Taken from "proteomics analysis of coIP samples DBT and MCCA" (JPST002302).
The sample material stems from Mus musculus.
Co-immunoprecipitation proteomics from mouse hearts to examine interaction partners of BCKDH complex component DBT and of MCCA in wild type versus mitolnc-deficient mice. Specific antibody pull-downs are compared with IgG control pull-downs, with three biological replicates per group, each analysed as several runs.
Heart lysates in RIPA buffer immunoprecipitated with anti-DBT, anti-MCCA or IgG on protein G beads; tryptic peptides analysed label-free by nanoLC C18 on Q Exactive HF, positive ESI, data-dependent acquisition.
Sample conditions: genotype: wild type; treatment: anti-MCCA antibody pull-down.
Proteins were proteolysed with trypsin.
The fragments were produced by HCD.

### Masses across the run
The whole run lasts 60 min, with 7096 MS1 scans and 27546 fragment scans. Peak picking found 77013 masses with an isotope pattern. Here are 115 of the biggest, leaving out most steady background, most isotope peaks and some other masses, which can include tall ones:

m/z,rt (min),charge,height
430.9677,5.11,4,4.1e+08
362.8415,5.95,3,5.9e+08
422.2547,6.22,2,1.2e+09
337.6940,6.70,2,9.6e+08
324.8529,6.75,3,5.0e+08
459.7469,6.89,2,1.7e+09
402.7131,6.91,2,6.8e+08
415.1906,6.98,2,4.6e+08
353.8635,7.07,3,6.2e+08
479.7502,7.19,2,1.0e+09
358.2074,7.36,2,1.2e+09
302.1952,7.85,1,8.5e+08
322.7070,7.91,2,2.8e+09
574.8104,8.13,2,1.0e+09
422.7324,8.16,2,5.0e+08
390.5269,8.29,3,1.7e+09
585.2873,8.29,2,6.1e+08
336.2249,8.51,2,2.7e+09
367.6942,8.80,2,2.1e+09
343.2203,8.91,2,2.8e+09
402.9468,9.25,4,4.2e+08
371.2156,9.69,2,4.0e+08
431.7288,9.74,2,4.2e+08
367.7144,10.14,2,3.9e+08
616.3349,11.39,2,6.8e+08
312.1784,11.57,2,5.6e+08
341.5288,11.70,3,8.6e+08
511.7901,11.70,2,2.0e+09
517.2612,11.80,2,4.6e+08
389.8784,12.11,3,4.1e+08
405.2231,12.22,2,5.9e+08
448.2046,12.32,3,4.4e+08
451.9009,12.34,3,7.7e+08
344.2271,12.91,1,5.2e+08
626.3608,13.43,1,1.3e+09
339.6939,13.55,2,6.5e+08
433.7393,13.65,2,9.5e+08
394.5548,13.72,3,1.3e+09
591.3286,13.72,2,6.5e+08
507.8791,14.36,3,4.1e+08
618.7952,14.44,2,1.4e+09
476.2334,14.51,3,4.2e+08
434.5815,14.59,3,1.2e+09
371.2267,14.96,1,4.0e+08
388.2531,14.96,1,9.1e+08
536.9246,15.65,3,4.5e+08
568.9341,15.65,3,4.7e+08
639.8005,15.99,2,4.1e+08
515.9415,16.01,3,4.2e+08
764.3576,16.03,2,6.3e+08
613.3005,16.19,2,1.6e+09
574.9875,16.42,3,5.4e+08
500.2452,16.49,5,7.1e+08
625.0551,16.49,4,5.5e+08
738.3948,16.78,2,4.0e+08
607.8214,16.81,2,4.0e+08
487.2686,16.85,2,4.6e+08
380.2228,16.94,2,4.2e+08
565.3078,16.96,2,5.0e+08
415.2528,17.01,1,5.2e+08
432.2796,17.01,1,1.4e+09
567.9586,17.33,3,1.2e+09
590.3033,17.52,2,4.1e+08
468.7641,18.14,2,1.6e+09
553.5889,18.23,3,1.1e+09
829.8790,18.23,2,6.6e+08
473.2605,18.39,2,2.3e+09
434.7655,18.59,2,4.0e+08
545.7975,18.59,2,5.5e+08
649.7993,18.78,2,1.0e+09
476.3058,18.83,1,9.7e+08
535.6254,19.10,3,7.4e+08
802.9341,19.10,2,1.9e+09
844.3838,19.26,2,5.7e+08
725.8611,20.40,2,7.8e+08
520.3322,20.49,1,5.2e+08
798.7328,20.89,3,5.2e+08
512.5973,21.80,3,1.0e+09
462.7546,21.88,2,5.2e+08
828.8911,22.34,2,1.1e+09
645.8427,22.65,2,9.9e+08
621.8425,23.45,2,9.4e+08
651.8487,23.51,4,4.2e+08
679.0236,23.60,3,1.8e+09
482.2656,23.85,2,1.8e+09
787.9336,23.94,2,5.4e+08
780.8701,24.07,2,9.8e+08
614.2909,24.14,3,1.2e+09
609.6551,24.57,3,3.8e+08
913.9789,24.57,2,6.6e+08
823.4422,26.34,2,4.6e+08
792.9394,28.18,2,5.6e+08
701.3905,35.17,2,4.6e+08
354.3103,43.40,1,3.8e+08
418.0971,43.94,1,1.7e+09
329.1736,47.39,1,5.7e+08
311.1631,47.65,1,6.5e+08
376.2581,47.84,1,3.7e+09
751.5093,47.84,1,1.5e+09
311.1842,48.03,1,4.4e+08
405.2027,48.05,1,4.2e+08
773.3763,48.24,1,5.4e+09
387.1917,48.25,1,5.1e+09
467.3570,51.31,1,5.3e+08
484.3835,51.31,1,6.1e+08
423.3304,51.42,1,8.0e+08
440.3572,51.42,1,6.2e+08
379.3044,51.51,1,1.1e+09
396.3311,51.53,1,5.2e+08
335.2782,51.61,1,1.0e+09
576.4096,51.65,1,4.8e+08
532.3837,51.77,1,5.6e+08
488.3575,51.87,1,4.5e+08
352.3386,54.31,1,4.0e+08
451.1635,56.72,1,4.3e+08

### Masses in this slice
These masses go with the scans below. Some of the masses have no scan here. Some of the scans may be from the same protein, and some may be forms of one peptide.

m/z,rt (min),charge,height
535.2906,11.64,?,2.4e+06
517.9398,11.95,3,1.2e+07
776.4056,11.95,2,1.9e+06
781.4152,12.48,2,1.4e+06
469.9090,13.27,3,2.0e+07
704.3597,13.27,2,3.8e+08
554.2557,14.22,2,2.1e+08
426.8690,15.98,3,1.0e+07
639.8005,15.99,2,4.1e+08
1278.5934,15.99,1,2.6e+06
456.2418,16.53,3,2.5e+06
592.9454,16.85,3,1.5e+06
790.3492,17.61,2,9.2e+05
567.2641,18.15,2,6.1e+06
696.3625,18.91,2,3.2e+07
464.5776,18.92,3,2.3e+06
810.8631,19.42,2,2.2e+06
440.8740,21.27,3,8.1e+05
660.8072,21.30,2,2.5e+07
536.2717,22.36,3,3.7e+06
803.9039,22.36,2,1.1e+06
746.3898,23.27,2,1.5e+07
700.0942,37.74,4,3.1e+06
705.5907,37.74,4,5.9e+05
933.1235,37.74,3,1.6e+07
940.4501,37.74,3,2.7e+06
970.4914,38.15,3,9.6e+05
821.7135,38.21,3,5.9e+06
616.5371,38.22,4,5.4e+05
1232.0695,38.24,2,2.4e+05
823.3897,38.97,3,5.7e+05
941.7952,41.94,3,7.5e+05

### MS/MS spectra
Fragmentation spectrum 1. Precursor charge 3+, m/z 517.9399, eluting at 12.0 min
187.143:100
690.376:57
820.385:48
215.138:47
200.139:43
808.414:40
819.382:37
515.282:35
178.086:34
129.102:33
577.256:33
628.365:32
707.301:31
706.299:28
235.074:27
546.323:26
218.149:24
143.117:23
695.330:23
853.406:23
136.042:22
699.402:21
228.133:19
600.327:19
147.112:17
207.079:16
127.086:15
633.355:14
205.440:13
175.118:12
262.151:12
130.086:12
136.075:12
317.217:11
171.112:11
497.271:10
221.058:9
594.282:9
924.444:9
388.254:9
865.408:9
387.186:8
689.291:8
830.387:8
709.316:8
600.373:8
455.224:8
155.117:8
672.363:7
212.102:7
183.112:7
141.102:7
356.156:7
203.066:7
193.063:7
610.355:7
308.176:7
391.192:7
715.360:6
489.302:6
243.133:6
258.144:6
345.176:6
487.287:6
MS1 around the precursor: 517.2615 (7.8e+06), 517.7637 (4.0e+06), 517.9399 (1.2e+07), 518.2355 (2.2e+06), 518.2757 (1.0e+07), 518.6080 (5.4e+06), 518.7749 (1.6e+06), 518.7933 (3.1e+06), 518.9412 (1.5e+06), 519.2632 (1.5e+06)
Proposed peptide: KSEIGIAM(+31.99)GSGTAVAK (fairly confident)
Source protein: Sarcoplasmic/endoplasmic reticulum calcium ATPase 2 (Atp2a2, O55143)
Fragment matches: y1 147.11, y2 218.15, y3 317.22, y4 388.25, y5 489.30, y6 546.32, y7 633.36, y8 690.38, y9 853.41, y10 924.44, b3 345.18, b5 515.28, b5²⁺ 258.14, b6 628.37, b7 699.40, y1-H2O 129.10, y1-NH3 130.09, y2-H2O 200.14, y7-H2O²⁺ 308.18, y8-H2O 672.36, b5-H2O 497.27, b6-H2O 610.36, a5 487.29, a6 600.37, internal SEIG 387.19

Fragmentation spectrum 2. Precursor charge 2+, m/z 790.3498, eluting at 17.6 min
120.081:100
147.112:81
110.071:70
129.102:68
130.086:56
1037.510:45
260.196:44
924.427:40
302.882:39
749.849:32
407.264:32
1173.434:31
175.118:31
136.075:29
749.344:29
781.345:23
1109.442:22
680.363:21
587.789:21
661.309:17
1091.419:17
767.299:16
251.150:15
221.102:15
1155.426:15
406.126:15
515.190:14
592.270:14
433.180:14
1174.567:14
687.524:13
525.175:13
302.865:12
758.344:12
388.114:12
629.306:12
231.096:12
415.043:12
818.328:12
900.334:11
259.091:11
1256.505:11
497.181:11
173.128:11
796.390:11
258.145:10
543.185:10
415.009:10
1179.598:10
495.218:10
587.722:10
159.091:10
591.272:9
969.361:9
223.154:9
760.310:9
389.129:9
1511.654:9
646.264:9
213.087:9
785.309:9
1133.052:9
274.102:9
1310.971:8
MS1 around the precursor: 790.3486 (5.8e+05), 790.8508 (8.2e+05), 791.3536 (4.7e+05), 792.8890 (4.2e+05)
Proposed peptide: EEM(+15.99)HLEDSAN(+0.98)FIK (confident)
Source protein: Sarcoplasmic/endoplasmic reticulum calcium ATPase 2 (Atp2a2, O55143)
Fragment matches: y1 147.11, y2 260.20, y3 407.26, y6 680.36, y8 924.43, y9 1037.51, y10 1174.57, y10²⁺ 587.79, y11²⁺ 661.31, b2 259.09, b3 406.13, b4 543.19, b6 785.31, b7 900.33, b10 1173.43, y1-H2O 129.10, y1-NH3 130.09, y11-CH4SO²⁺ 629.31, b3-H2O 388.11, b4-H2O 525.18, b5-CH4SO 592.27, b6-H2O 767.30, b8-H2O 969.36, b10-H2O 1155.43, b11-CH4SO 1256.51, a2 231.10, a4 515.19, precursor-CH4SO²⁺ 758.34, precursor-H2O²⁺ 781.35, internal HL-CO 223.15, internal HL 251.15, internal DSA 274.10, internal DSAN(+0.98) 389.13, internal HLED 495.22, immonium H 110.07, immonium F 120.08

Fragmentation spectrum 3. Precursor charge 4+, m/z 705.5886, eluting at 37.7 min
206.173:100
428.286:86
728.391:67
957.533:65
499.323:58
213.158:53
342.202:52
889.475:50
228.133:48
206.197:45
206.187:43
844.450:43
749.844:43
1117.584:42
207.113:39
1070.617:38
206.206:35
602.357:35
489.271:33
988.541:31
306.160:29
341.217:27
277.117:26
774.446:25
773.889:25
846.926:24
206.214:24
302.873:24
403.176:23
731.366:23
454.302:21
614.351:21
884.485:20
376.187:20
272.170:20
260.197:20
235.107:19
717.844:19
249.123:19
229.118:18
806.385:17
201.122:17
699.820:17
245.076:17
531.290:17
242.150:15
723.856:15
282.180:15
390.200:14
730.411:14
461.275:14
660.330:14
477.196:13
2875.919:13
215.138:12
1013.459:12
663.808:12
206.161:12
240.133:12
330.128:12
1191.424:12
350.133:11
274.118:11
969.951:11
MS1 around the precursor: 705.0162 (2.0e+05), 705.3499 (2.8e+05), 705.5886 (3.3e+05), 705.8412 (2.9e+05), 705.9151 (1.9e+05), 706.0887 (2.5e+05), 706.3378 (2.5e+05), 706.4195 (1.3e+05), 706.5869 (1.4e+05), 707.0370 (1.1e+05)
Proposed peptide: IVEFLQSFDEITAM(+15.99)TGDGVNDAPALK with a sodium ion in place of a proton (+21.982 Da) (unlocalised) (fairly confident)
Source protein: Sarcoplasmic/endoplasmic reticulum calcium ATPase 2 (Atp2a2, O55143)
Fragment matches: y2 260.20, y4 428.29, y5 499.32, y6 614.35, y7 728.39, y9 884.49, y13²⁺ 663.81, y15²⁺ 749.84, y16²⁺ 806.39, b2 213.16, b3 342.20, b4 489.27, b5 602.36, b6 730.41, y15-CH4SO²⁺ 717.84, a4 461.28, internal APA 240.13, internal PAL 282.18, internal SFD 350.13, internal VEF 376.19, internal EFL 390.20

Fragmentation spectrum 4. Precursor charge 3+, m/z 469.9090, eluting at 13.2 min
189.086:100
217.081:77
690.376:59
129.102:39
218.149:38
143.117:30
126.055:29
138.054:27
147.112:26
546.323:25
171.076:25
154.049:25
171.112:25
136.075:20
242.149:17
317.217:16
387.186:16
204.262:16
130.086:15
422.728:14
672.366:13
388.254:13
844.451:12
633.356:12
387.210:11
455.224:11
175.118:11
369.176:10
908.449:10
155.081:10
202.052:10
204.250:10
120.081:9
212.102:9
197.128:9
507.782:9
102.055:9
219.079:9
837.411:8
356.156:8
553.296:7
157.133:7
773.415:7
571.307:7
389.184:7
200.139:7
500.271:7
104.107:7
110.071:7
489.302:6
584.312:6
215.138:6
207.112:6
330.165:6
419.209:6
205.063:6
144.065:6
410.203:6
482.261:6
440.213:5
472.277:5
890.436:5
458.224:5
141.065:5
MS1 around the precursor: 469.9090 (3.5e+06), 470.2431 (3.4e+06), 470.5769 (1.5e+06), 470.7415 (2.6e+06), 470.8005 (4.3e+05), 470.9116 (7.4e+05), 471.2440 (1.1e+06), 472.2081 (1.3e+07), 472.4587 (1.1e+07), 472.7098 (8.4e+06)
Relative to scan 1, this peptide measures about 144.09 Da lighter. Recurring here: scan 1's y1, y2, y3, y4, y5, y6, y7 and y8.
Proposed peptide: SEIGIAM(+15.99)GSGTAVAK (confident)
Source protein: Sarcoplasmic/endoplasmic reticulum calcium ATPase 2 (Atp2a2, O55143)
Fragment matches: y1 147.11, y2 218.15, y3 317.22, y4 388.25, y5 489.30, y6 546.32, y7 633.36, y8 690.38, y9 837.41, y9²⁺ 419.21, y10 908.45, b2 217.08, b3 330.17, b4 387.19, b5 500.27, b6 571.31, y1-H2O 129.10, y1-NH3 130.09, y2-H2O 200.14, y5-NH3 472.28, y8-H2O 672.37, y9-CH4SO 773.42, y9-CH4SO²⁺ 387.21, y9-H2O²⁺ 410.20, y10-CH4SO 844.45, y10-H2O 890.44, b4-H2O 369.18, b5-H2O 482.26, b6-H2O 553.30, a2 189.09, internal IG-CO 143.12, internal IG 171.11, internal M(+15.99)G 205.06, internal AM(+15.99) 219.08, internal GIA 242.15, internal GIAM(+15.99) 389.18, immonium E 102.06

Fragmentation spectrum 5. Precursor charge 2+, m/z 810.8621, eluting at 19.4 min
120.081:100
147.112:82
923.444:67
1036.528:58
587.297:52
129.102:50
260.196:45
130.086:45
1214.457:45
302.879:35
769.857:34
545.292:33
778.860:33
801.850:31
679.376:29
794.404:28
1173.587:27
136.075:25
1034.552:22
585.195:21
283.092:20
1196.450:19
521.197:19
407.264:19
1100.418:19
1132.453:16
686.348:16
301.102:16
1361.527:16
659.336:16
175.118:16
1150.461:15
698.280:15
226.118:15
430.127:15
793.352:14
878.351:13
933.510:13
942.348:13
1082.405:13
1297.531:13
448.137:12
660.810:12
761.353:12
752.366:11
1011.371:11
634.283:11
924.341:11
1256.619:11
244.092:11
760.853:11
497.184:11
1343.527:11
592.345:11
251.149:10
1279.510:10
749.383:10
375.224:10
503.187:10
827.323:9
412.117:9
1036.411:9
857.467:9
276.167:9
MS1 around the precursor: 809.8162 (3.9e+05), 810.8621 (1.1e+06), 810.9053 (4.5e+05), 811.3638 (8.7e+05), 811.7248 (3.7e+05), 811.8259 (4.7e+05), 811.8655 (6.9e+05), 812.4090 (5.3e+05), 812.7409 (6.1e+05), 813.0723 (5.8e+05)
Proposed peptide: (+42.01)-EEM(+15.99)HLEDSANFIK (doubtful)
Source protein: Sarcoplasmic/endoplasmic reticulum calcium ATPase 2 (Atp2a2, O55143), if the peptide is right
Fragment matches: y1 147.11, y2 260.20, y3 407.26, y5 592.35, y6 679.38, y7 794.40, y8 923.44, y9 1036.53, y10 1173.59, y10²⁺ 587.30, y11²⁺ 660.81, b2 301.10, b3 448.14, b4 585.20, b5 698.28, b6 827.32, b7 942.35, b9 1100.42, b10 1214.46, b11 1361.53, y1-H2O 129.10, y1-NH3 130.09, y11-CH4SO 1256.62, b2-H2O 283.09, b3-H2O 430.13, b4-CH4SO 521.20, b5-CH4SO 634.28, b7-CH4SO 878.35, b7-H2O 924.34, b8-H2O 1011.37, b9-H2O 1082.41, b10-CH4SO 1150.46, b10-H2O 1196.45, b11-CH4SO 1297.53, b11-H2O 1343.53, precursor-CH4SO²⁺ 778.86, precursor-H2O²⁺ 801.85, internal HL 251.15, immonium F 120.08

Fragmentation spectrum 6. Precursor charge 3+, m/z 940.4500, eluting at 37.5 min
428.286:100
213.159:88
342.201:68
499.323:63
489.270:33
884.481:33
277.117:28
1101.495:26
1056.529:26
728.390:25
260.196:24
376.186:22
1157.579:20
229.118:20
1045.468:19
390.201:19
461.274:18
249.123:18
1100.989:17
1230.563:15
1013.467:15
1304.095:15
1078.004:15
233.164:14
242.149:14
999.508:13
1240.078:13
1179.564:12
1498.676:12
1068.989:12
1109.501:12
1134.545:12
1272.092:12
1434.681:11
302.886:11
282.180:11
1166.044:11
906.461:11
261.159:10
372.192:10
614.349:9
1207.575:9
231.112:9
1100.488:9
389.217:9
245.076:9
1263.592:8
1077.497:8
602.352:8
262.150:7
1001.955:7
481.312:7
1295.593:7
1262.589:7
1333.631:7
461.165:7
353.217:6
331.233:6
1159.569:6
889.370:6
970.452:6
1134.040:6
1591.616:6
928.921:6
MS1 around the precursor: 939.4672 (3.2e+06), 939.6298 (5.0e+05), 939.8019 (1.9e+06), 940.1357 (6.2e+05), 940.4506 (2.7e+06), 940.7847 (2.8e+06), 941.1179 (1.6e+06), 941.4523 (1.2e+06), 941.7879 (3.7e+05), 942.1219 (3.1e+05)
The same neutral mass as scan 3, at another charge and at about the same time. A modification may sit on another residue here, which would move the fragments between the two sites. Shared peaks include that scan's b4, b5, y2, y4, y5, y6, y7 and y9.
Proposed peptide: IVEFLQSFDEITAM(+15.99)TGDGVNDAPALK and a sodium ion in place of a proton (+21.982 Da), position not fixed by the fragments (fairly confident)
Source protein: Sarcoplasmic/endoplasmic reticulum calcium ATPase 2 (Atp2a2, O55143)
Fragment matches: y2 260.20, y3 331.23, y4 428.29, y5 499.32, y6 614.35, y7 728.39, y9 884.48, y10 999.51, y11 1056.53, y12 1157.58, y19²⁺ 1001.96, y20²⁺ 1045.47, y21²⁺ 1109.50, y22²⁺ 1166.04, y24²⁺ 1304.10, b2 213.16, b3 342.20, b4 489.27, b5 602.35, b10 1230.56, y20-CH4SO²⁺ 1013.47, y21-CH4SO²⁺ 1077.50, y21-H2O²⁺ 1100.49, y21-NH3²⁺ 1100.99, y22-CH4SO²⁺ 1134.04, y24-CH4SO²⁺ 1272.09, y24-NH3²⁺ 1295.59, a4 461.27, internal VE 229.12, internal FL-CO 233.16, internal LQ 242.15, internal EF-CO 249.12, internal FL 261.16, internal EF 277.12, internal PAL 282.18, internal APAL 353.22, internal EFL-H2O 372.19, internal VEF 376.19, internal FLQ 389.22, internal EFL 390.20, y21-CH4SO²⁺ iso1 1078.00, y21-NH3²⁺ iso1 1101.50, y22-CH4SO²⁺ iso1 1134.55

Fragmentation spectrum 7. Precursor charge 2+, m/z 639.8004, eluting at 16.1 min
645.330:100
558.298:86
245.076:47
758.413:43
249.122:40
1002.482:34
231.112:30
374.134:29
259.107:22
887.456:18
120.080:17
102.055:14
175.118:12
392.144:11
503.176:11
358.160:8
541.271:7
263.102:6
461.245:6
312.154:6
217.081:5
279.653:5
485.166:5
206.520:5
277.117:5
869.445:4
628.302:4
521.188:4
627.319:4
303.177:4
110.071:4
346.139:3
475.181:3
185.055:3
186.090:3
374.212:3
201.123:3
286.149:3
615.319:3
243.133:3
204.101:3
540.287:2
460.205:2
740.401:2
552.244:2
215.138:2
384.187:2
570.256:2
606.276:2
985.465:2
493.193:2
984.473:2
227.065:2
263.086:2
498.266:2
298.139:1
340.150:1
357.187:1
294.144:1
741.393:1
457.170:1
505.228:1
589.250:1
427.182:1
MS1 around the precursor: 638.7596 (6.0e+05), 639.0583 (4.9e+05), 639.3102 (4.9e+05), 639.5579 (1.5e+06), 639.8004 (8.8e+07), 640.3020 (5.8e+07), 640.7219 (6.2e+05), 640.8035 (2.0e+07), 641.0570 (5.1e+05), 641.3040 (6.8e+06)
Proposed peptide: EFDELSPSAQR (confident)
Source protein: Sarcoplasmic/endoplasmic reticulum calcium ATPase 2 (Atp2a2, O55143)
Fragment matches: y1 175.12, y2 303.18, y3 374.21, y4 461.25, y5 558.30, y5²⁺ 279.65, y6 645.33, y7 758.41, y8 887.46, y9 1002.48, b2 277.12, b3 392.14, b4 521.19, y2-NH3 286.15, y3-NH3 357.19, y5-H2O 540.29, y5-NH3 541.27, y6-H2O 627.32, y6-NH3 628.30, y7-H2O 740.40, y7-NH3 741.39, y8-H2O 869.45, y9-H2O 984.47, y9-NH3 985.47, b2-H2O 259.11, b3-H2O 374.13, b4-H2O 503.18, a1 102.06, a2 249.12, a4 493.19, internal LS 201.12, internal EL-CO 215.14, internal DE-CO 217.08, internal DE-H2O 227.07, internal EL 243.13, internal DE 245.08, internal FD 263.10, internal DEL-H2O 340.15, internal DEL 358.16, internal PSAQ 384.19, internal FDEL 505.23, immonium F 120.08

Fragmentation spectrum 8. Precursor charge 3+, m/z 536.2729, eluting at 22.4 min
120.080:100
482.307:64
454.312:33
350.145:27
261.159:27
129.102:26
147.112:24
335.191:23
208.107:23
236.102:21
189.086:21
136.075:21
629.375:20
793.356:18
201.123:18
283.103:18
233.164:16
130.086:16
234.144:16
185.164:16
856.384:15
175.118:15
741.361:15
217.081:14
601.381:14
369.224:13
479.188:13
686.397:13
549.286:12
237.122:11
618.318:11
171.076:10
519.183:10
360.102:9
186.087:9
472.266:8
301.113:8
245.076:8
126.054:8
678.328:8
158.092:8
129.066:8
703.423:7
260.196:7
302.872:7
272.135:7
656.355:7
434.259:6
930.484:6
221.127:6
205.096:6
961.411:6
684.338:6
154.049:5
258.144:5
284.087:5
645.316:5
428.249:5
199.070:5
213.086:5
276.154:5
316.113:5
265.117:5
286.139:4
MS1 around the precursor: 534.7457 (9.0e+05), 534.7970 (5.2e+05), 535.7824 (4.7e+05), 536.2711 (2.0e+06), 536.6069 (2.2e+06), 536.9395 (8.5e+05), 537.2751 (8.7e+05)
Proposed peptide: (+42.01)-RIGIFGQDEDVTSK (fairly confident)
Source protein: Sarcoplasmic/endoplasmic reticulum calcium ATPase 2 (Atp2a2, O55143)
Fragment matches: y1 147.11, y2 234.14, y3 335.19, y4 434.26, y5 549.29, y6 678.33, y7 793.36, b3 369.22, b4 482.31, b5 629.38, b6 686.40, y1-H2O 129.10, y1-NH3 130.09, y9-NH3 961.41, a4 454.31, a5 601.38, internal GQD 301.11, internal DED 360.10, immonium F 120.08

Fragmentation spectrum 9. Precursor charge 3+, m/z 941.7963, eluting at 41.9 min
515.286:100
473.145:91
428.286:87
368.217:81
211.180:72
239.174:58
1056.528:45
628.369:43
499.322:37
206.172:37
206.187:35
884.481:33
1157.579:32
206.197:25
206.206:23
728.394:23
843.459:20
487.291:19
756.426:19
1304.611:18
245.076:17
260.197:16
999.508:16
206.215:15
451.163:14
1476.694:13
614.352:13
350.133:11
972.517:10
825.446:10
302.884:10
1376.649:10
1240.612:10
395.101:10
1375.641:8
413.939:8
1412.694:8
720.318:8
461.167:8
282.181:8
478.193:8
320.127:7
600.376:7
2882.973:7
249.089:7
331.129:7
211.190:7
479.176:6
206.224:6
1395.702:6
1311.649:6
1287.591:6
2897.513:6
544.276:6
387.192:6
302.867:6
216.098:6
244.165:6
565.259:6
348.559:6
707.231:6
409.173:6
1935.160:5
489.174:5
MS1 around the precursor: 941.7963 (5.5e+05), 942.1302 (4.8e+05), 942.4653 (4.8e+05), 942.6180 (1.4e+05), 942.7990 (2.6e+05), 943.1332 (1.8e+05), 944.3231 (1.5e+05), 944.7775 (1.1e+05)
Relative to scan 6, the neutral mass is about 4.04 Da heavier. The peaks in common include scan 6's y4, y5, y6, y7, y9, y10, y11 and y12.
Proposed peptide: (+26.02)-IVEFLQSFDEITAM(+15.99)TGDGVNDAPALK (fairly confident)
Source protein: Sarcoplasmic/endoplasmic reticulum calcium ATPase 2 (Atp2a2, O55143)
Fragment matches: y2 260.20, y4 428.29, y5 499.32, y6 614.35, y7 728.39, y9 884.48, y10 999.51, y11 1056.53, y12 1157.58, y13 1304.61, y14 1375.64, y15 1476.69, b2 239.17, b3 368.22, b4 515.29, b5 628.37, b6 756.43, b7 843.46, y13-CH4SO 1240.61, y13-NH3 1287.59, y14-CH4SO 1311.65, y15-CH4SO 1412.69, b7-H2O 825.45, b8-H2O 972.52, a2 211.18, a4 487.29, a5 600.38, internal QS 216.10, internal DE 245.08, internal M(+15.99)T 249.09, internal PAL 282.18, internal TAM(+15.99) 320.13, internal SFD 350.13, internal QSFD 478.19, internal SFDE 479.18, y14 iso1 1376.65

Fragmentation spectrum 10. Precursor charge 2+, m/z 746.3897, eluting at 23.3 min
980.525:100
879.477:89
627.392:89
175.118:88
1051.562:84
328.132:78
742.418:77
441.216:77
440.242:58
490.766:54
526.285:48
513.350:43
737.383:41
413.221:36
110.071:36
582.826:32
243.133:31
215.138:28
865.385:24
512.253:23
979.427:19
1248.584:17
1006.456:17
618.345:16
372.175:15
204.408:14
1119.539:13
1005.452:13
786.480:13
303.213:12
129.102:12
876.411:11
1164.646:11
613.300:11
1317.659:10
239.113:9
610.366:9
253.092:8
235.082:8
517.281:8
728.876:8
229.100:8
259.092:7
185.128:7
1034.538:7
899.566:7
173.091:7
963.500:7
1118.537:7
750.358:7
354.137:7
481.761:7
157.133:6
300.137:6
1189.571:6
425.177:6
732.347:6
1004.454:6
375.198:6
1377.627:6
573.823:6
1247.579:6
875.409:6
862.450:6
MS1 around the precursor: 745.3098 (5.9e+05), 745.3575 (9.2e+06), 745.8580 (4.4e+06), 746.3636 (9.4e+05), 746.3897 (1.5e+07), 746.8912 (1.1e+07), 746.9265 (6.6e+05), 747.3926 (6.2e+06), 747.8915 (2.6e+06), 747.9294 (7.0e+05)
Proposed peptide: C(+39.99)LALATHDNPLKR (leaning)
Source protein: Sarcoplasmic/endoplasmic reticulum calcium ATPase 2 (Atp2a2, O55143), if the peptide is right
Fragment matches: y1 175.12, y2 303.21, y4 513.35, y5 627.39, y6 742.42, y7 879.48, y7²⁺ 440.24, y8 980.53, y8²⁺ 490.77, y9 1051.56, y9²⁺ 526.29, y10 1164.65, y10²⁺ 582.83, y11²⁺ 618.35, b3 328.13, b4 441.22, b5 512.25, b6 613.30, b7 750.36, b8 865.39, b9 979.43, b11 1189.57, b12 1317.66, y5-NH3 610.37, y7-NH3 862.45, y8-NH3 963.50, y8-H2O²⁺ 481.76, y9-NH3 1034.54, y9-H2O²⁺ 517.28, y10-H2O²⁺ 573.82, b7-H2O 732.35, a2 229.10, a3 300.14, a4 413.22, precursor-H2O²⁺ 737.38, internal LA-CO 157.13, internal AT 173.09, internal LA 185.13, internal TH 239.11, internal HD 253.09, internal THD 354.14, internal ATHD 425.18, immonium H 110.07

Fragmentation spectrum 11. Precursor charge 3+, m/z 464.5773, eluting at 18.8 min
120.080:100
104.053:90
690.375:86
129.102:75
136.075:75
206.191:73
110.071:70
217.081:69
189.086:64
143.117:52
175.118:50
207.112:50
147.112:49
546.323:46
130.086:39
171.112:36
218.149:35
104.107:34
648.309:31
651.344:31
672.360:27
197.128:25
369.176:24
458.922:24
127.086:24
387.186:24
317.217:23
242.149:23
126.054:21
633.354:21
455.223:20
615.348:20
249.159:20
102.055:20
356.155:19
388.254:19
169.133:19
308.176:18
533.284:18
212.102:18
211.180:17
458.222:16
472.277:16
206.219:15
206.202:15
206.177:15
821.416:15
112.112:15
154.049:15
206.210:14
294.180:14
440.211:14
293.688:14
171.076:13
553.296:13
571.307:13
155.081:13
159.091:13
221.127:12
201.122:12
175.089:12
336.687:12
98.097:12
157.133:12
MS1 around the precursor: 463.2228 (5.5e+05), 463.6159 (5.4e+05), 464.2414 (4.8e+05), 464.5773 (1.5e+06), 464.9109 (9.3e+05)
Compared with scan 4, this peptide measures about 16.00 Da lighter. The peaks in common include scan 4's b6, y1, y2, y3, y4, y6, y7 and y8. Shifted by that mass: scan 4's y9 to 821.42.
Proposed peptide: SEIGIAMGSGTAVAK (confident)
Source protein: Sarcoplasmic/endoplasmic reticulum calcium ATPase 2 (Atp2a2, O55143)
Fragment matches: y1 147.11, y2 218.15, y3 317.22, y4 388.25, y6 546.32, y7 633.35, y8 690.38, y9 821.42, b2 217.08, b4 387.19, b6 571.31, y1-H2O 129.10, y1-NH3 130.09, y2-NH3 201.12, y5-NH3 472.28, y7-H2O 615.35, y7-H2O²⁺ 308.18, y8-H2O 672.36, y8-H2O²⁺ 336.69, b4-H2O 369.18, b6-H2O 553.30, a2 189.09, internal GIA 242.15, immonium E 102.06, immonium M 104.05

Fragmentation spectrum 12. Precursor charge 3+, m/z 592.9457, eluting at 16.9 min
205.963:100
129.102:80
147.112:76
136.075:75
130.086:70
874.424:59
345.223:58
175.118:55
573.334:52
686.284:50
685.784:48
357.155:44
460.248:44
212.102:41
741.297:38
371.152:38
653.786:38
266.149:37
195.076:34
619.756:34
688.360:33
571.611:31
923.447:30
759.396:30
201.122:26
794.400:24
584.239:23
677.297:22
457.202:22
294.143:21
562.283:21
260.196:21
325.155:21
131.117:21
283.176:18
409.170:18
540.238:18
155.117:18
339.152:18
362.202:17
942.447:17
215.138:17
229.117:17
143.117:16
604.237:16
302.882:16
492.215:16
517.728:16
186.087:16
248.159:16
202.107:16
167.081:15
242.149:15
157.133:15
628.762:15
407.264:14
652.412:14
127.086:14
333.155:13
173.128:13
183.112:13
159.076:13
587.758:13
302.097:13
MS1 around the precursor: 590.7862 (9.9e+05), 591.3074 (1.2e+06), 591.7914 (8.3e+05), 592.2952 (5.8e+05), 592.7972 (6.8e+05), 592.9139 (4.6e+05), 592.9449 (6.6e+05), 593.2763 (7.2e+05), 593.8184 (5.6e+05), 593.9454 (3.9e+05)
Relative to scan 2, the neutral mass is about 197.13 Da heavier. Recurring here: that scan's y1, y2 and y3.
Proposed peptide: (+42.01)-REEM(+15.99)HLEDSANFIK (leaning)
Source protein: Sarcoplasmic/endoplasmic reticulum calcium ATPase 2 (Atp2a2, O55143), if the peptide is right
Fragment matches: y1 147.11, y2 260.20, y3 407.26, y7 794.40, y8 923.45, b3 457.20, b4 604.24, b5 741.30, b5²⁺ 371.15, b7²⁺ 492.22, b10²⁺ 628.76, b11²⁺ 685.78, y1-H2O 129.10, y1-NH3 130.09, b4-CH4SO 540.24, b5-CH4SO 677.30, b9-H2O²⁺ 584.24, b10-H2O²⁺ 619.76, precursor-CH4SO³⁺ 571.61, internal ANF 333.16, b11²⁺ iso1 686.28

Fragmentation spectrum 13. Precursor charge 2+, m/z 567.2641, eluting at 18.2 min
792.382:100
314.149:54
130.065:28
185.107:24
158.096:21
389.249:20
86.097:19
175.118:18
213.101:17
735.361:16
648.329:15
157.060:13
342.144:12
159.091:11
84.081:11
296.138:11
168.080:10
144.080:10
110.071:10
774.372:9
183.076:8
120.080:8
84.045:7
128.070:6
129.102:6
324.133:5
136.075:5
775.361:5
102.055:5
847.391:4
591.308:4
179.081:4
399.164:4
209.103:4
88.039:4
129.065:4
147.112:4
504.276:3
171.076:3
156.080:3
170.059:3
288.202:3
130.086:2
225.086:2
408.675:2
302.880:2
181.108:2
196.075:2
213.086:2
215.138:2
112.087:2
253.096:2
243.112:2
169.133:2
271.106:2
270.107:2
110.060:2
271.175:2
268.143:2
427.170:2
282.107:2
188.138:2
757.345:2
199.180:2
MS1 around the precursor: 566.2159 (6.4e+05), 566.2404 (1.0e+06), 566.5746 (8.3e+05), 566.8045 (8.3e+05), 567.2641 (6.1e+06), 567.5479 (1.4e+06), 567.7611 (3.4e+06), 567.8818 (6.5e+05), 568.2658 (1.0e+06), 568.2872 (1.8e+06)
Proposed peptide: (+26.02)-EWGSGSDTLR (fairly confident)
Source protein: Sarcoplasmic/endoplasmic reticulum calcium ATPase 2 (Atp2a2, O55143)
Fragment matches: y1 175.12, y2 288.20, y3 389.25, y4 504.28, y5 591.31, y6 648.33, y7 735.36, y8 792.38, b2 342.14, b3 399.16, y2-NH3 271.18, y8-H2O 774.37, y8-NH3 775.36, b2-H2O 324.13, a1 128.07, a2 314.15, internal TL 215.14, immonium E-H2O 84.05, immonium L/I 86.10, immonium D 88.04, immonium E 102.06, immonium R-NH3 112.09, immonium W 159.09

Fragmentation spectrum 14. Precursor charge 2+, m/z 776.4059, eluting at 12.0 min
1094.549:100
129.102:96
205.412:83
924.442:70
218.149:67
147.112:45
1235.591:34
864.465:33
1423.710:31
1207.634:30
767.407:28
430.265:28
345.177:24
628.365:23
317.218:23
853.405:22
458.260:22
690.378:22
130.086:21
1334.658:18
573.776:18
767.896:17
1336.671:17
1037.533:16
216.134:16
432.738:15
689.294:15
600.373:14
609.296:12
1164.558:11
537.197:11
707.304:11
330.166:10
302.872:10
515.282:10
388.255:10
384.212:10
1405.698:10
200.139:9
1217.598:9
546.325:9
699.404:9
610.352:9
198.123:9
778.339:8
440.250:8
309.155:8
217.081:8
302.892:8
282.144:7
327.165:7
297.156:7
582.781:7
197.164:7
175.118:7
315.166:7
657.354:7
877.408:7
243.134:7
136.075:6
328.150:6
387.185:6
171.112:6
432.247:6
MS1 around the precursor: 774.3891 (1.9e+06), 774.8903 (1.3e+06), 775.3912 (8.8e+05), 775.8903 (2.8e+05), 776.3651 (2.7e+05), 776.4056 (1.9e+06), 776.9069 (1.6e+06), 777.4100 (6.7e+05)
The same neutral mass as scan 1, at another charge and at about the same time. The peaks in common include scan 1's y1, y2, y3, y4, y6, y8, y9 and y10.
Proposed peptide: KSEIGIAM(+31.99)GSGTAVAK (fairly confident)
Source protein: Sarcoplasmic/endoplasmic reticulum calcium ATPase 2 (Atp2a2, O55143)
Fragment matches: y1 147.11, y2 218.15, y3 317.22, y4 388.26, y6 546.33, y8 690.38, y9 853.41, y10 924.44, y11 1037.53, y12 1094.55, y13 1207.63, y14 1336.67, y15 1423.71, b2 216.13, b3 345.18, b4 458.26, b5 515.28, b6 628.37, b7 699.40, b12 1164.56, b12²⁺ 582.78, b13 1235.59, b14 1334.66, b15 1405.70, y1-H2O 129.10, y1-NH3 130.09, y2-H2O 200.14, b2-H2O 198.12, b3-H2O 327.17, b3-NH3 328.15, b4-H2O 440.25, b6-H2O 610.35, b12-H2O²⁺ 573.78, b13-H2O²⁺ 609.30, a4 430.27, a6 600.37, precursor-NH3²⁺ 767.90, internal IG 171.11, internal SE 217.08, internal EI 243.13, internal SEI 330.17, internal SEIG 387.19

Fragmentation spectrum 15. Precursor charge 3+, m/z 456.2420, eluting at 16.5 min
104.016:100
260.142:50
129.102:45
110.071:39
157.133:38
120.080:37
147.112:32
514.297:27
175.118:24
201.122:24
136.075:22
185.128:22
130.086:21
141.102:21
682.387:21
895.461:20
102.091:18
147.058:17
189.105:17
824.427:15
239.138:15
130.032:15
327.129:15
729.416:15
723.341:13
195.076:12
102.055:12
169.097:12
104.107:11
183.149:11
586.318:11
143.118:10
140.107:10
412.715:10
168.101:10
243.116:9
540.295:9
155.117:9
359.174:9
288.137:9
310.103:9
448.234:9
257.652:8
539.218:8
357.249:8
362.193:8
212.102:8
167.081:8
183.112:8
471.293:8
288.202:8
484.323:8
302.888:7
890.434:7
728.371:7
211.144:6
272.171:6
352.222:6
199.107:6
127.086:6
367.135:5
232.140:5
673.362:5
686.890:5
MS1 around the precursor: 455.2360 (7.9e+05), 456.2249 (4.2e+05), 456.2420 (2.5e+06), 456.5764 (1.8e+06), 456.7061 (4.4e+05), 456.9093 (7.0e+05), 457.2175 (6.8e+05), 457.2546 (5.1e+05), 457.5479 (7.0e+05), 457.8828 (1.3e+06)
Proposed peptide: C(+71.04)LALATHDNPLK (leaning)
Source protein: Sarcoplasmic/endoplasmic reticulum calcium ATPase 2 (Atp2a2, O55143), if the peptide is right
Fragment matches: y1 147.11, y3 357.25, y4 471.29, y5 586.32, y6²⁺ 362.19, y7 824.43, y7²⁺ 412.72, y8 895.46, y8²⁺ 448.23, y10²⁺ 540.30, b2 288.14, b3 359.17, y1-H2O 129.10, y1-NH3 130.09, a1 147.06, a2 260.14, internal DNP 327.13, internal HDN 367.14, immonium H 110.07

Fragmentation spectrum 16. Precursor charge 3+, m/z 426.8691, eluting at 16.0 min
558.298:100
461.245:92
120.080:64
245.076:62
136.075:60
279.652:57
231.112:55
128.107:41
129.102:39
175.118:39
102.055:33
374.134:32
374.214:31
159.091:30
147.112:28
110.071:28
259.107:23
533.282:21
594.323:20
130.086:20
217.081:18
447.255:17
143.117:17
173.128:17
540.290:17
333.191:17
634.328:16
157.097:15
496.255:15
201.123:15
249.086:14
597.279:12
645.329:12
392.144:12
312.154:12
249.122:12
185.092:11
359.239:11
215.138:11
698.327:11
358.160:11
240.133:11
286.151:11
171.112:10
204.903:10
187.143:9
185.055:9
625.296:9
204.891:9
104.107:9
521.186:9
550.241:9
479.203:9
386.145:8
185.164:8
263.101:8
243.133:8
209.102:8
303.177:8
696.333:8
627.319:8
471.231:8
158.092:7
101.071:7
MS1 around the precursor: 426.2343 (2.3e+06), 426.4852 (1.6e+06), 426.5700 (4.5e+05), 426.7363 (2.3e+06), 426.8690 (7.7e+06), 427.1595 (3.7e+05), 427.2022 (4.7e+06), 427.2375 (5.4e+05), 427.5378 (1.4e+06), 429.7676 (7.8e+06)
The same neutral mass as scan 7, in a different charge state and at about the same time. Shared peaks include that scan's b4, y1, y2, y3, y4, y5, y5²⁺ and y6.
Proposed peptide: EFDELSPSAQR (confident)
Source protein: Sarcoplasmic/endoplasmic reticulum calcium ATPase 2 (Atp2a2, O55143)
Fragment matches: y1 175.12, y2 303.18, y3 374.21, y4 461.25, y5 558.30, y5²⁺ 279.65, y6 645.33, b3 392.14, b4 521.19, y1-NH3 158.09, y2-NH3 286.15, y5-H2O 540.29, y6-H2O 627.32, b2-H2O 259.11, b3-H2O 374.13, a1 102.06, a2 249.12, internal SP-CO 157.10, internal LS-CO 173.13, internal SP 185.09, internal LS 201.12, internal EL-CO 215.14, internal DE-CO 217.08, internal EL 243.13, internal DE 245.08, internal FD 263.10, internal DEL 358.16, immonium Q 101.07, immonium F 120.08

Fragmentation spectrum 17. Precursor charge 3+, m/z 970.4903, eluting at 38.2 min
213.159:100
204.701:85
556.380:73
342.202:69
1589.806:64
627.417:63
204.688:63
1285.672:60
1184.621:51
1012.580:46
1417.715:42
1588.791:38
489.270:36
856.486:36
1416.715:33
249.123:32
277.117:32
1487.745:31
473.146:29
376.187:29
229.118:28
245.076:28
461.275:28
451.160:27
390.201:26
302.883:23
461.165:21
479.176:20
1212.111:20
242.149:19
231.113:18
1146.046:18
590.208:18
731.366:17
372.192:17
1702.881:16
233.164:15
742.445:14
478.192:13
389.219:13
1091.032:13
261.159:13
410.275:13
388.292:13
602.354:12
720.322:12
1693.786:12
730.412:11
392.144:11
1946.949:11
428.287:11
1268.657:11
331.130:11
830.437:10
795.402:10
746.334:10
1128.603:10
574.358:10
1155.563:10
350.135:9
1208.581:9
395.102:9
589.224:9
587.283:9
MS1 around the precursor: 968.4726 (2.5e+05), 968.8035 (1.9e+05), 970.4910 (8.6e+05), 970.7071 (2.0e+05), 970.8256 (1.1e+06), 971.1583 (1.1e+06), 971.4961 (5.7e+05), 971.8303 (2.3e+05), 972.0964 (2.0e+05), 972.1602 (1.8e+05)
Relative to scan 6, this peptide measures about 90.12 Da heavier. The peaks in common include scan 6's b2, b3, b4 and b5.
Proposed peptide: IVEFLQSFDEITAMTGDGVNDAPALKK (confident)
Source protein: Sarcoplasmic/endoplasmic reticulum calcium ATPase 2 (Atp2a2, O55143)
Fragment matches: y3 388.29, y5 556.38, y6 627.42, y7 742.45, y8 856.49, y10 1012.58, y12 1184.62, y13 1285.67, y14 1416.72, y15 1487.75, y16 1588.79, b2 213.16, b3 342.20, b4 489.27, b5 602.35, b6 730.41, b10 1208.58, y13-NH3 1268.66, y22-NH3²⁺ 1146.05, a4 461.28, a5 574.36, internal VE 229.12, internal FL-CO 233.16, internal LQ 242.15, internal DE 245.08, internal EF-CO 249.12, internal FL 261.16, internal EF 277.12, internal SFD 350.14, internal EFL-H2O 372.19, internal VEF 376.19, internal FLQ 389.22, internal EFL 390.20, internal FDE 392.14, internal PALK 410.28, internal QSFD 478.19, internal SFDE 479.18, y14 iso1 1417.72, y16 iso1 1589.81

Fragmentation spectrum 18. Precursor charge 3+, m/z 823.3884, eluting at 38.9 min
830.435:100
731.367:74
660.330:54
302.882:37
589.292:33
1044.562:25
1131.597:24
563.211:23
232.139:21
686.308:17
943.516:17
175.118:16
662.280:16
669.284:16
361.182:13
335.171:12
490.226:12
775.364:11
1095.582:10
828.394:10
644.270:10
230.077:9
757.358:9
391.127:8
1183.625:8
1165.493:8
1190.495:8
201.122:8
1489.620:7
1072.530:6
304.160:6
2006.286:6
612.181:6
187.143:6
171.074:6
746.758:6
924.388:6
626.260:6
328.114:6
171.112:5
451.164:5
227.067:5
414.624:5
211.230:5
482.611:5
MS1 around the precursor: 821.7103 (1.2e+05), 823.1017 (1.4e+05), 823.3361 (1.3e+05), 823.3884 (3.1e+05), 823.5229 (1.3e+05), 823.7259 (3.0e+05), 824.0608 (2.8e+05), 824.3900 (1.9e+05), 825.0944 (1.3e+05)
Proposed peptide: (+43.01)-TASEMVLADDNFSTIVAAVEEGR (tentative)
Source protein: Sarcoplasmic/endoplasmic reticulum calcium ATPase 2 (Atp2a2, O55143) (or a close relative), if the peptide is right
Fragment matches: y1 175.12, y2 232.14, y3 361.18, y4 490.23, y5 589.29, y6 660.33, y7 731.37, y8 830.44, y9 943.52, y10 1044.56, y11 1131.60, b5 563.21, b6 662.28, b7 775.36, b11 1190.50, b6-H2O 644.27, b7-H2O 757.36, b8-H2O 828.39, internal VA 171.11, internal DN 230.08

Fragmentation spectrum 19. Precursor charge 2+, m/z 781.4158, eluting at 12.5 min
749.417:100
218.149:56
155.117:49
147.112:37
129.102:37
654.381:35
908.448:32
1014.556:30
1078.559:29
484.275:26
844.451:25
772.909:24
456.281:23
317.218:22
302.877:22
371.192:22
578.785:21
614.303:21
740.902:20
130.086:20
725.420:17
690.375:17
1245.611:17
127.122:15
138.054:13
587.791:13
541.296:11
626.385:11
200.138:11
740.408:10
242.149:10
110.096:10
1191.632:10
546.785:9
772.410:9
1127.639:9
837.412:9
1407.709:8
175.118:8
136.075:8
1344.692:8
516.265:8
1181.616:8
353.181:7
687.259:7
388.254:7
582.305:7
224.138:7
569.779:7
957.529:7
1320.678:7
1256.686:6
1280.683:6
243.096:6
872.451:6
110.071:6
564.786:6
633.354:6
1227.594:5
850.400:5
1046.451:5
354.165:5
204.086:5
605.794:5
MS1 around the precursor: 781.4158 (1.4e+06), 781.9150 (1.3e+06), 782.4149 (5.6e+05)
Relative to scan 4, this peptide measures about 154.11 Da heavier. The peaks in common include scan 4's y1, y2, y3, y4, y7, y8, y9 and y10. Shifted by that mass: scan 4's b2 to 371.19 (b3 here), b3 to 484.28 (b4 here), b4 to 541.30 (b5 here), b5 to 654.38 (b6 here), b6 to 725.42 (b7 here).
Proposed peptide: (+26.02)-KSEIGIAM(+15.99)GSGTAVAK (fairly confident)
Source protein: Sarcoplasmic/endoplasmic reticulum calcium ATPase 2 (Atp2a2, O55143)
Fragment matches: y1 147.11, y2 218.15, y3 317.22, y4 388.25, y7 633.35, y8 690.38, y9 837.41, y10 908.45, y12 1078.56, y13 1191.63, y14 1320.68, y15 1407.71, b1 155.12, b2 242.15, b3 371.19, b4 484.28, b5 541.30, b6 654.38, b7 725.42, b8 872.45, b12²⁺ 587.79, b13 1245.61, y1-H2O 129.10, y1-NH3 130.09, y2-H2O 200.14, y10-CH4SO 844.45, y11-CH4SO 957.53, y12-CH4SO 1014.56, y13-CH4SO 1127.64, y14-CH4SO 1256.69, b2-H2O 224.14, b3-H2O 353.18, b3-NH3 354.17, b12-H2O²⁺ 578.79, b13-CH4SO 1181.62, b13-H2O 1227.59, b13-H2O²⁺ 614.30, b14-CH4SO 1280.68, a1 127.12, a4 456.28, a6 626.39, precursor-CH4SO²⁺ 749.42, precursor-H2O²⁺ 772.41

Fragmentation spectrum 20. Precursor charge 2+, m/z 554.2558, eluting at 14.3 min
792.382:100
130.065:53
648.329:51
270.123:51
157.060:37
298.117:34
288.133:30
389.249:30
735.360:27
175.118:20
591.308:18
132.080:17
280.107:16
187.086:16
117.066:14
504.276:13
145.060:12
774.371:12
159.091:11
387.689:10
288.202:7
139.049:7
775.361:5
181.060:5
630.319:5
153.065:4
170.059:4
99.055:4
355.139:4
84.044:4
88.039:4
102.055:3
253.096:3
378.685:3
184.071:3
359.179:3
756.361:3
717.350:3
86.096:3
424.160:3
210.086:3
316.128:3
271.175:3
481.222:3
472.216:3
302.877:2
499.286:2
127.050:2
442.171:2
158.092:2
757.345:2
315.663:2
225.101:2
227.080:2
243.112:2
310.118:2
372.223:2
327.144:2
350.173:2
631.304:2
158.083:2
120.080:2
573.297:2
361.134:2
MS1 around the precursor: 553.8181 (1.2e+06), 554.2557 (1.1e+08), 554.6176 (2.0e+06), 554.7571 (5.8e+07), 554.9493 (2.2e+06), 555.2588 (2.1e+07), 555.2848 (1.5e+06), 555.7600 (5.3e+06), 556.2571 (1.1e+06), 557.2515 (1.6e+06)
Against scan 13, the neutral mass is about 26.02 Da lighter. Recurring here: that scan's y1, y2, y3, y4, y5, y6, y7 and y8. Moved by the same mass: that scan's b2 to 316.13.
Proposed peptide: EWGSGSDTLR (confident)
Source protein: Sarcoplasmic/endoplasmic reticulum calcium ATPase 2 (Atp2a2, O55143)
Fragment matches: y1 175.12, y2 288.20, y3 389.25, y4 504.28, y5 591.31, y6 648.33, y7 735.36, y8 792.38, b2 316.13, y1-NH3 158.09, y2-NH3 271.18, y3-NH3 372.22, y5-H2O 573.30, y6-H2O 630.32, y6-NH3 631.30, y6-H2O²⁺ 315.66, y7-H2O 717.35, y7-H2O²⁺ 359.18, y8-H2O 774.37, y8-NH3 775.36, y8-H2O²⁺ 387.69, y9-NH3²⁺ 481.22, b2-H2O 298.12, b3-H2O 355.14, b4-H2O 442.17, a1 102.06, a2 288.13, internal GS-CO 117.07, internal GS-H2O 127.05, internal GS 145.06, internal GSDT 361.13, immonium E-H2O 84.04, immonium L/I 86.10, immonium D 88.04, immonium W 159.09

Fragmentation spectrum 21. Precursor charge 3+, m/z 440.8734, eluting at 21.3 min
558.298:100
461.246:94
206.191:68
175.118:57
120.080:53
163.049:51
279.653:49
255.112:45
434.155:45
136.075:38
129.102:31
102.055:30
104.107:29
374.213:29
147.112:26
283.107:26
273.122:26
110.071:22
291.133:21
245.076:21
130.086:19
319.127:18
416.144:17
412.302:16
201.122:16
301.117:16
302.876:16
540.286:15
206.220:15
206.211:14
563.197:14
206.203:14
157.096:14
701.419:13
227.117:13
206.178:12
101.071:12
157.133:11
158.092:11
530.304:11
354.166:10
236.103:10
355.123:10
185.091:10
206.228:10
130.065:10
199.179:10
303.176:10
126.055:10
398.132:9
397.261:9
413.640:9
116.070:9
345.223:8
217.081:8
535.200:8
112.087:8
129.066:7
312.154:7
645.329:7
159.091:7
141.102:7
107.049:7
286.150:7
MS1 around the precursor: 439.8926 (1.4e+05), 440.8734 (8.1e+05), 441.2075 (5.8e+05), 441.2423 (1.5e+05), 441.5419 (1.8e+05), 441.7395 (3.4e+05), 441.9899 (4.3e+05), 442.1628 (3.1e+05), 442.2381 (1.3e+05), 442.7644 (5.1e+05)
Relative to scan 7, this peptide measures about 42.01 Da heavier. The peaks in common include that scan's y1, y2, y3, y4, y5, y5²⁺ and y6. Moved by the same mass: that scan's b2 to 319.13, b3 to 434.16, b4 to 563.20.
Proposed peptide: (+42.01)-EFDELSPSAQR (fairly confident)
Source protein: Sarcoplasmic/endoplasmic reticulum calcium ATPase 2 (Atp2a2, O55143)
Fragment matches: y1 175.12, y2 303.18, y3 374.21, y4 461.25, y5 558.30, y5²⁺ 279.65, y6 645.33, b2 319.13, b3 434.16, b4 563.20, y1-NH3 158.09, y2-NH3 286.15, y5-H2O 540.29, b2-H2O 301.12, b3-H2O 416.14, a2 291.13, a4 535.20, internal SP-CO 157.10, internal SP 185.09, internal LS 201.12, internal DE-CO 217.08, internal DE 245.08, immonium Q 101.07, immonium E 102.06, immonium R-NH3 112.09, immonium F 120.08

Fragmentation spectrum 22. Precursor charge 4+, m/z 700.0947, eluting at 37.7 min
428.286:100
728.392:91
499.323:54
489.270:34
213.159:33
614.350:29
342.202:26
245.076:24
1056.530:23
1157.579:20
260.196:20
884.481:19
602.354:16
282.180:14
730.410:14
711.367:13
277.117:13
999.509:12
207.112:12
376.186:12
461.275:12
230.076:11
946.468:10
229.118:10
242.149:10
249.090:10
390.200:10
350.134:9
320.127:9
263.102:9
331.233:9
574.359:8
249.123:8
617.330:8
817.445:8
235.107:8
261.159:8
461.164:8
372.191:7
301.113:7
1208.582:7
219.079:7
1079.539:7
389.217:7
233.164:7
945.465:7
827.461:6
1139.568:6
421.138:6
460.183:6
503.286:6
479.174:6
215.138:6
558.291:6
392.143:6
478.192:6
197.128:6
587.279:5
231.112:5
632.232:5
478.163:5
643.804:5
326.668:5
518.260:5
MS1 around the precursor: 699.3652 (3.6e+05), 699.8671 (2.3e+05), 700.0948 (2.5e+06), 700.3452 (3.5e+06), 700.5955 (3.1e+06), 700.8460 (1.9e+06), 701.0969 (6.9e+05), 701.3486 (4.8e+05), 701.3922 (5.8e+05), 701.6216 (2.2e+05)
Against scan 3, the neutral mass is about 21.98 Da lighter. The peaks in common include that scan's b5, b6, y2, y4, y5, y6, y7 and y9.
Proposed peptide: IVEFLQSFDEITAM(+15.99)TGDGVNDAPALK (confident)
Source protein: Sarcoplasmic/endoplasmic reticulum calcium ATPase 2 (Atp2a2, O55143)
Fragment matches: y2 260.20, y3 331.23, y4 428.29, y5 499.32, y6 614.35, y7 728.39, y8 827.46, y9 884.48, y10 999.51, y11 1056.53, y12 1157.58, b2 213.16, b3 342.20, b4 489.27, b5 602.35, b6 730.41, b7 817.45, b9 1079.54, b10 1208.58, y7-NH3 711.37, y12-H2O 1139.57, y13-H2O²⁺ 643.80, a4 461.28, a5 574.36, internal IT-H2O 197.13, internal SF-CO 207.11, internal IT 215.14, internal AM(+15.99) 219.08, internal VE 229.12, internal ND 230.08, internal FL-CO 233.16, internal SF 235.11, internal LQ 242.15, internal DE 245.08, internal M(+15.99)T 249.09, internal EF-CO 249.12, internal FL 261.16, internal FD 263.10, internal EF 277.12, internal PAL 282.18, internal NDA 301.11, internal TAM(+15.99) 320.13, internal SFD 350.13, internal EFL-H2O 372.19, internal VEF 376.19, internal FLQ 389.22, internal EFL 390.20, internal FDE 392.14, internal M(+15.99)TGD 421.14, internal QSFD 478.19, internal SFDE 479.17, internal EFLQ 518.26

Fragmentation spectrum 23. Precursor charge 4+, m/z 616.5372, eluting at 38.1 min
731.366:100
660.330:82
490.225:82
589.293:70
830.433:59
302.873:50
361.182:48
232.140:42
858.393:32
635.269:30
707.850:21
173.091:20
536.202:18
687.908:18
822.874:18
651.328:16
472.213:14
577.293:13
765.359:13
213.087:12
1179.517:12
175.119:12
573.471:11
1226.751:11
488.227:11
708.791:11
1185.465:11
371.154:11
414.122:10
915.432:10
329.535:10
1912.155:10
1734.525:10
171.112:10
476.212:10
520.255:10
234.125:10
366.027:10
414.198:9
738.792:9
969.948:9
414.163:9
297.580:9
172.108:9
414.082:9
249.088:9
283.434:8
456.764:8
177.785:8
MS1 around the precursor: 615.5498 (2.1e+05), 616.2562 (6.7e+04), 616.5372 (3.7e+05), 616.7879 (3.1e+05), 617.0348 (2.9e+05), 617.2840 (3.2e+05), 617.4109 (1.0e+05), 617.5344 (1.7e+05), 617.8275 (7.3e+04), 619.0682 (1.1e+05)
Proposed peptide: TASEM(+15.99)VLADDNFSTIVAAVEEGR + a sodium ion in place of a proton (+21.982 Da) (site open) (fairly confident)
Source protein: Sarcoplasmic/endoplasmic reticulum calcium ATPase 2 (Atp2a2, O55143) (or a close relative)
Fragment matches: y1 175.12, y2 232.14, y3 361.18, y4 490.23, y5 589.29, y6 660.33, y7 731.37, y8 830.43, y14²⁺ 765.36, y15²⁺ 822.87, y16²⁺ 858.39, b2 173.09, b5 536.20, b6 635.27, b11 1185.47, y4-H2O 472.21, b4-H2O 371.15, internal VA 171.11

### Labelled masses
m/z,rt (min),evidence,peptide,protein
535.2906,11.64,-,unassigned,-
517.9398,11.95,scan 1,KSEIGIAM(+31.99)GSGTAVAK,Atp2a2
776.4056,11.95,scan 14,KSEIGIAM(+31.99)GSGTAVAK,Atp2a2
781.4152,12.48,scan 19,(+26.02)-KSEIGIAM(+15.99)GSGTAVAK,Atp2a2
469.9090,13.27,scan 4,SEIGIAM(+15.99)GSGTAVAK,Atp2a2
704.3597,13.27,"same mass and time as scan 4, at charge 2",SEIGIAM(+15.99)GSGTAVAK,Atp2a2
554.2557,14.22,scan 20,EWGSGSDTLR,Atp2a2
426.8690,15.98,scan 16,EFDELSPSAQR,Atp2a2
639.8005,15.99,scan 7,EFDELSPSAQR,Atp2a2
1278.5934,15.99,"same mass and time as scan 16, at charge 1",EFDELSPSAQR,Atp2a2
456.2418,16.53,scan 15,C(+71.04)LALATHDNPLK (uncertain),"Atp2a2, if the peptide is right"
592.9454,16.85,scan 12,(+42.01)-REEM(+15.99)HLEDSANFIK (uncertain),"Atp2a2, if the peptide is right"
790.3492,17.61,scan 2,EEM(+15.99)HLEDSAN(+0.98)FIK,Atp2a2
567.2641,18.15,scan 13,(+26.02)-EWGSGSDTLR,Atp2a2
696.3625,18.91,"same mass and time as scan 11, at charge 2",SEIGIAMGSGTAVAK,Atp2a2
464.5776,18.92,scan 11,SEIGIAMGSGTAVAK,Atp2a2
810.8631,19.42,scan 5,(+42.01)-EEM(+15.99)HLEDSANFIK (only a guess),"Atp2a2, if the peptide is right"
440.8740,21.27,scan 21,(+42.01)-EFDELSPSAQR,Atp2a2
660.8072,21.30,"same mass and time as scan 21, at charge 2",(+42.01)-EFDELSPSAQR,Atp2a2
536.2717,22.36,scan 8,(+42.01)-RIGIFGQDEDVTSK,Atp2a2
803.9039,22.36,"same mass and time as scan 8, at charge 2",(+42.01)-RIGIFGQDEDVTSK,Atp2a2
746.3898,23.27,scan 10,C(+39.99)LALATHDNPLKR (uncertain),"Atp2a2, if the peptide is right"
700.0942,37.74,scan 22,IVEFLQSFDEITAM(+15.99)TGDGVNDAPALK,Atp2a2
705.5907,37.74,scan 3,IVEFLQSFDEITAM(+15.99)TGDGVNDAPALK with a sodium ion in place of a proton (+21.982 Da) (unlocalised),Atp2a2
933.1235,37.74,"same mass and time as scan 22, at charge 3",IVEFLQSFDEITAM(+15.99)TGDGVNDAPALK,Atp2a2
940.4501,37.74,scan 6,"IVEFLQSFDEITAM(+15.99)TGDGVNDAPALK, carrying a sodium ion in place of a proton (+21.982 Da) at an undetermined site",Atp2a2
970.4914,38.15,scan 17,IVEFLQSFDEITAMTGDGVNDAPALKK,Atp2a2
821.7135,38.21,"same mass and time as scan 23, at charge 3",TASEM(+15.99)VLADDNFSTIVAAVEEGR with a sodium ion in place of a proton (+21.982 Da); the site is not settled,Atp2a2 (or a close relative)
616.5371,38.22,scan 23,"TASEM(+15.99)VLADDNFSTIVAAVEEGR, carrying a sodium ion in place of a proton (+21.982 Da) at an undetermined site",Atp2a2 (or a close relative)
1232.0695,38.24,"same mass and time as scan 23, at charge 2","TASEM(+15.99)VLADDNFSTIVAAVEEGR plus a sodium ion in place of a proton (+21.982 Da), site not determined",Atp2a2 (or a close relative)
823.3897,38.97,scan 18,(+43.01)-TASEMVLADDNFSTIVAAVEEGR (uncertain),"Atp2a2 (or a close relative), if the peptide is right"
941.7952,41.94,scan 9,(+26.02)-IVEFLQSFDEITAM(+15.99)TGDGVNDAPALK,Atp2a2

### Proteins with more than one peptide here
- Scans 1, 2, 3, 4, 6, 7, 8, 9, 11, 13, 14, 16, 17, 19, 20, 21, 22 and 23: 9 peptides of Sarcoplasmic/endoplasmic reticulum calcium ATPase 2 (Atp2a2, O55143). These scans cover residues 550-559, 573-585, 637-650, 656-666 and 686-750 of its 1044 residues. 1 of the peptides could also come from a close relative. Scans 5, 10, 12, 15 and 18 may belong here too.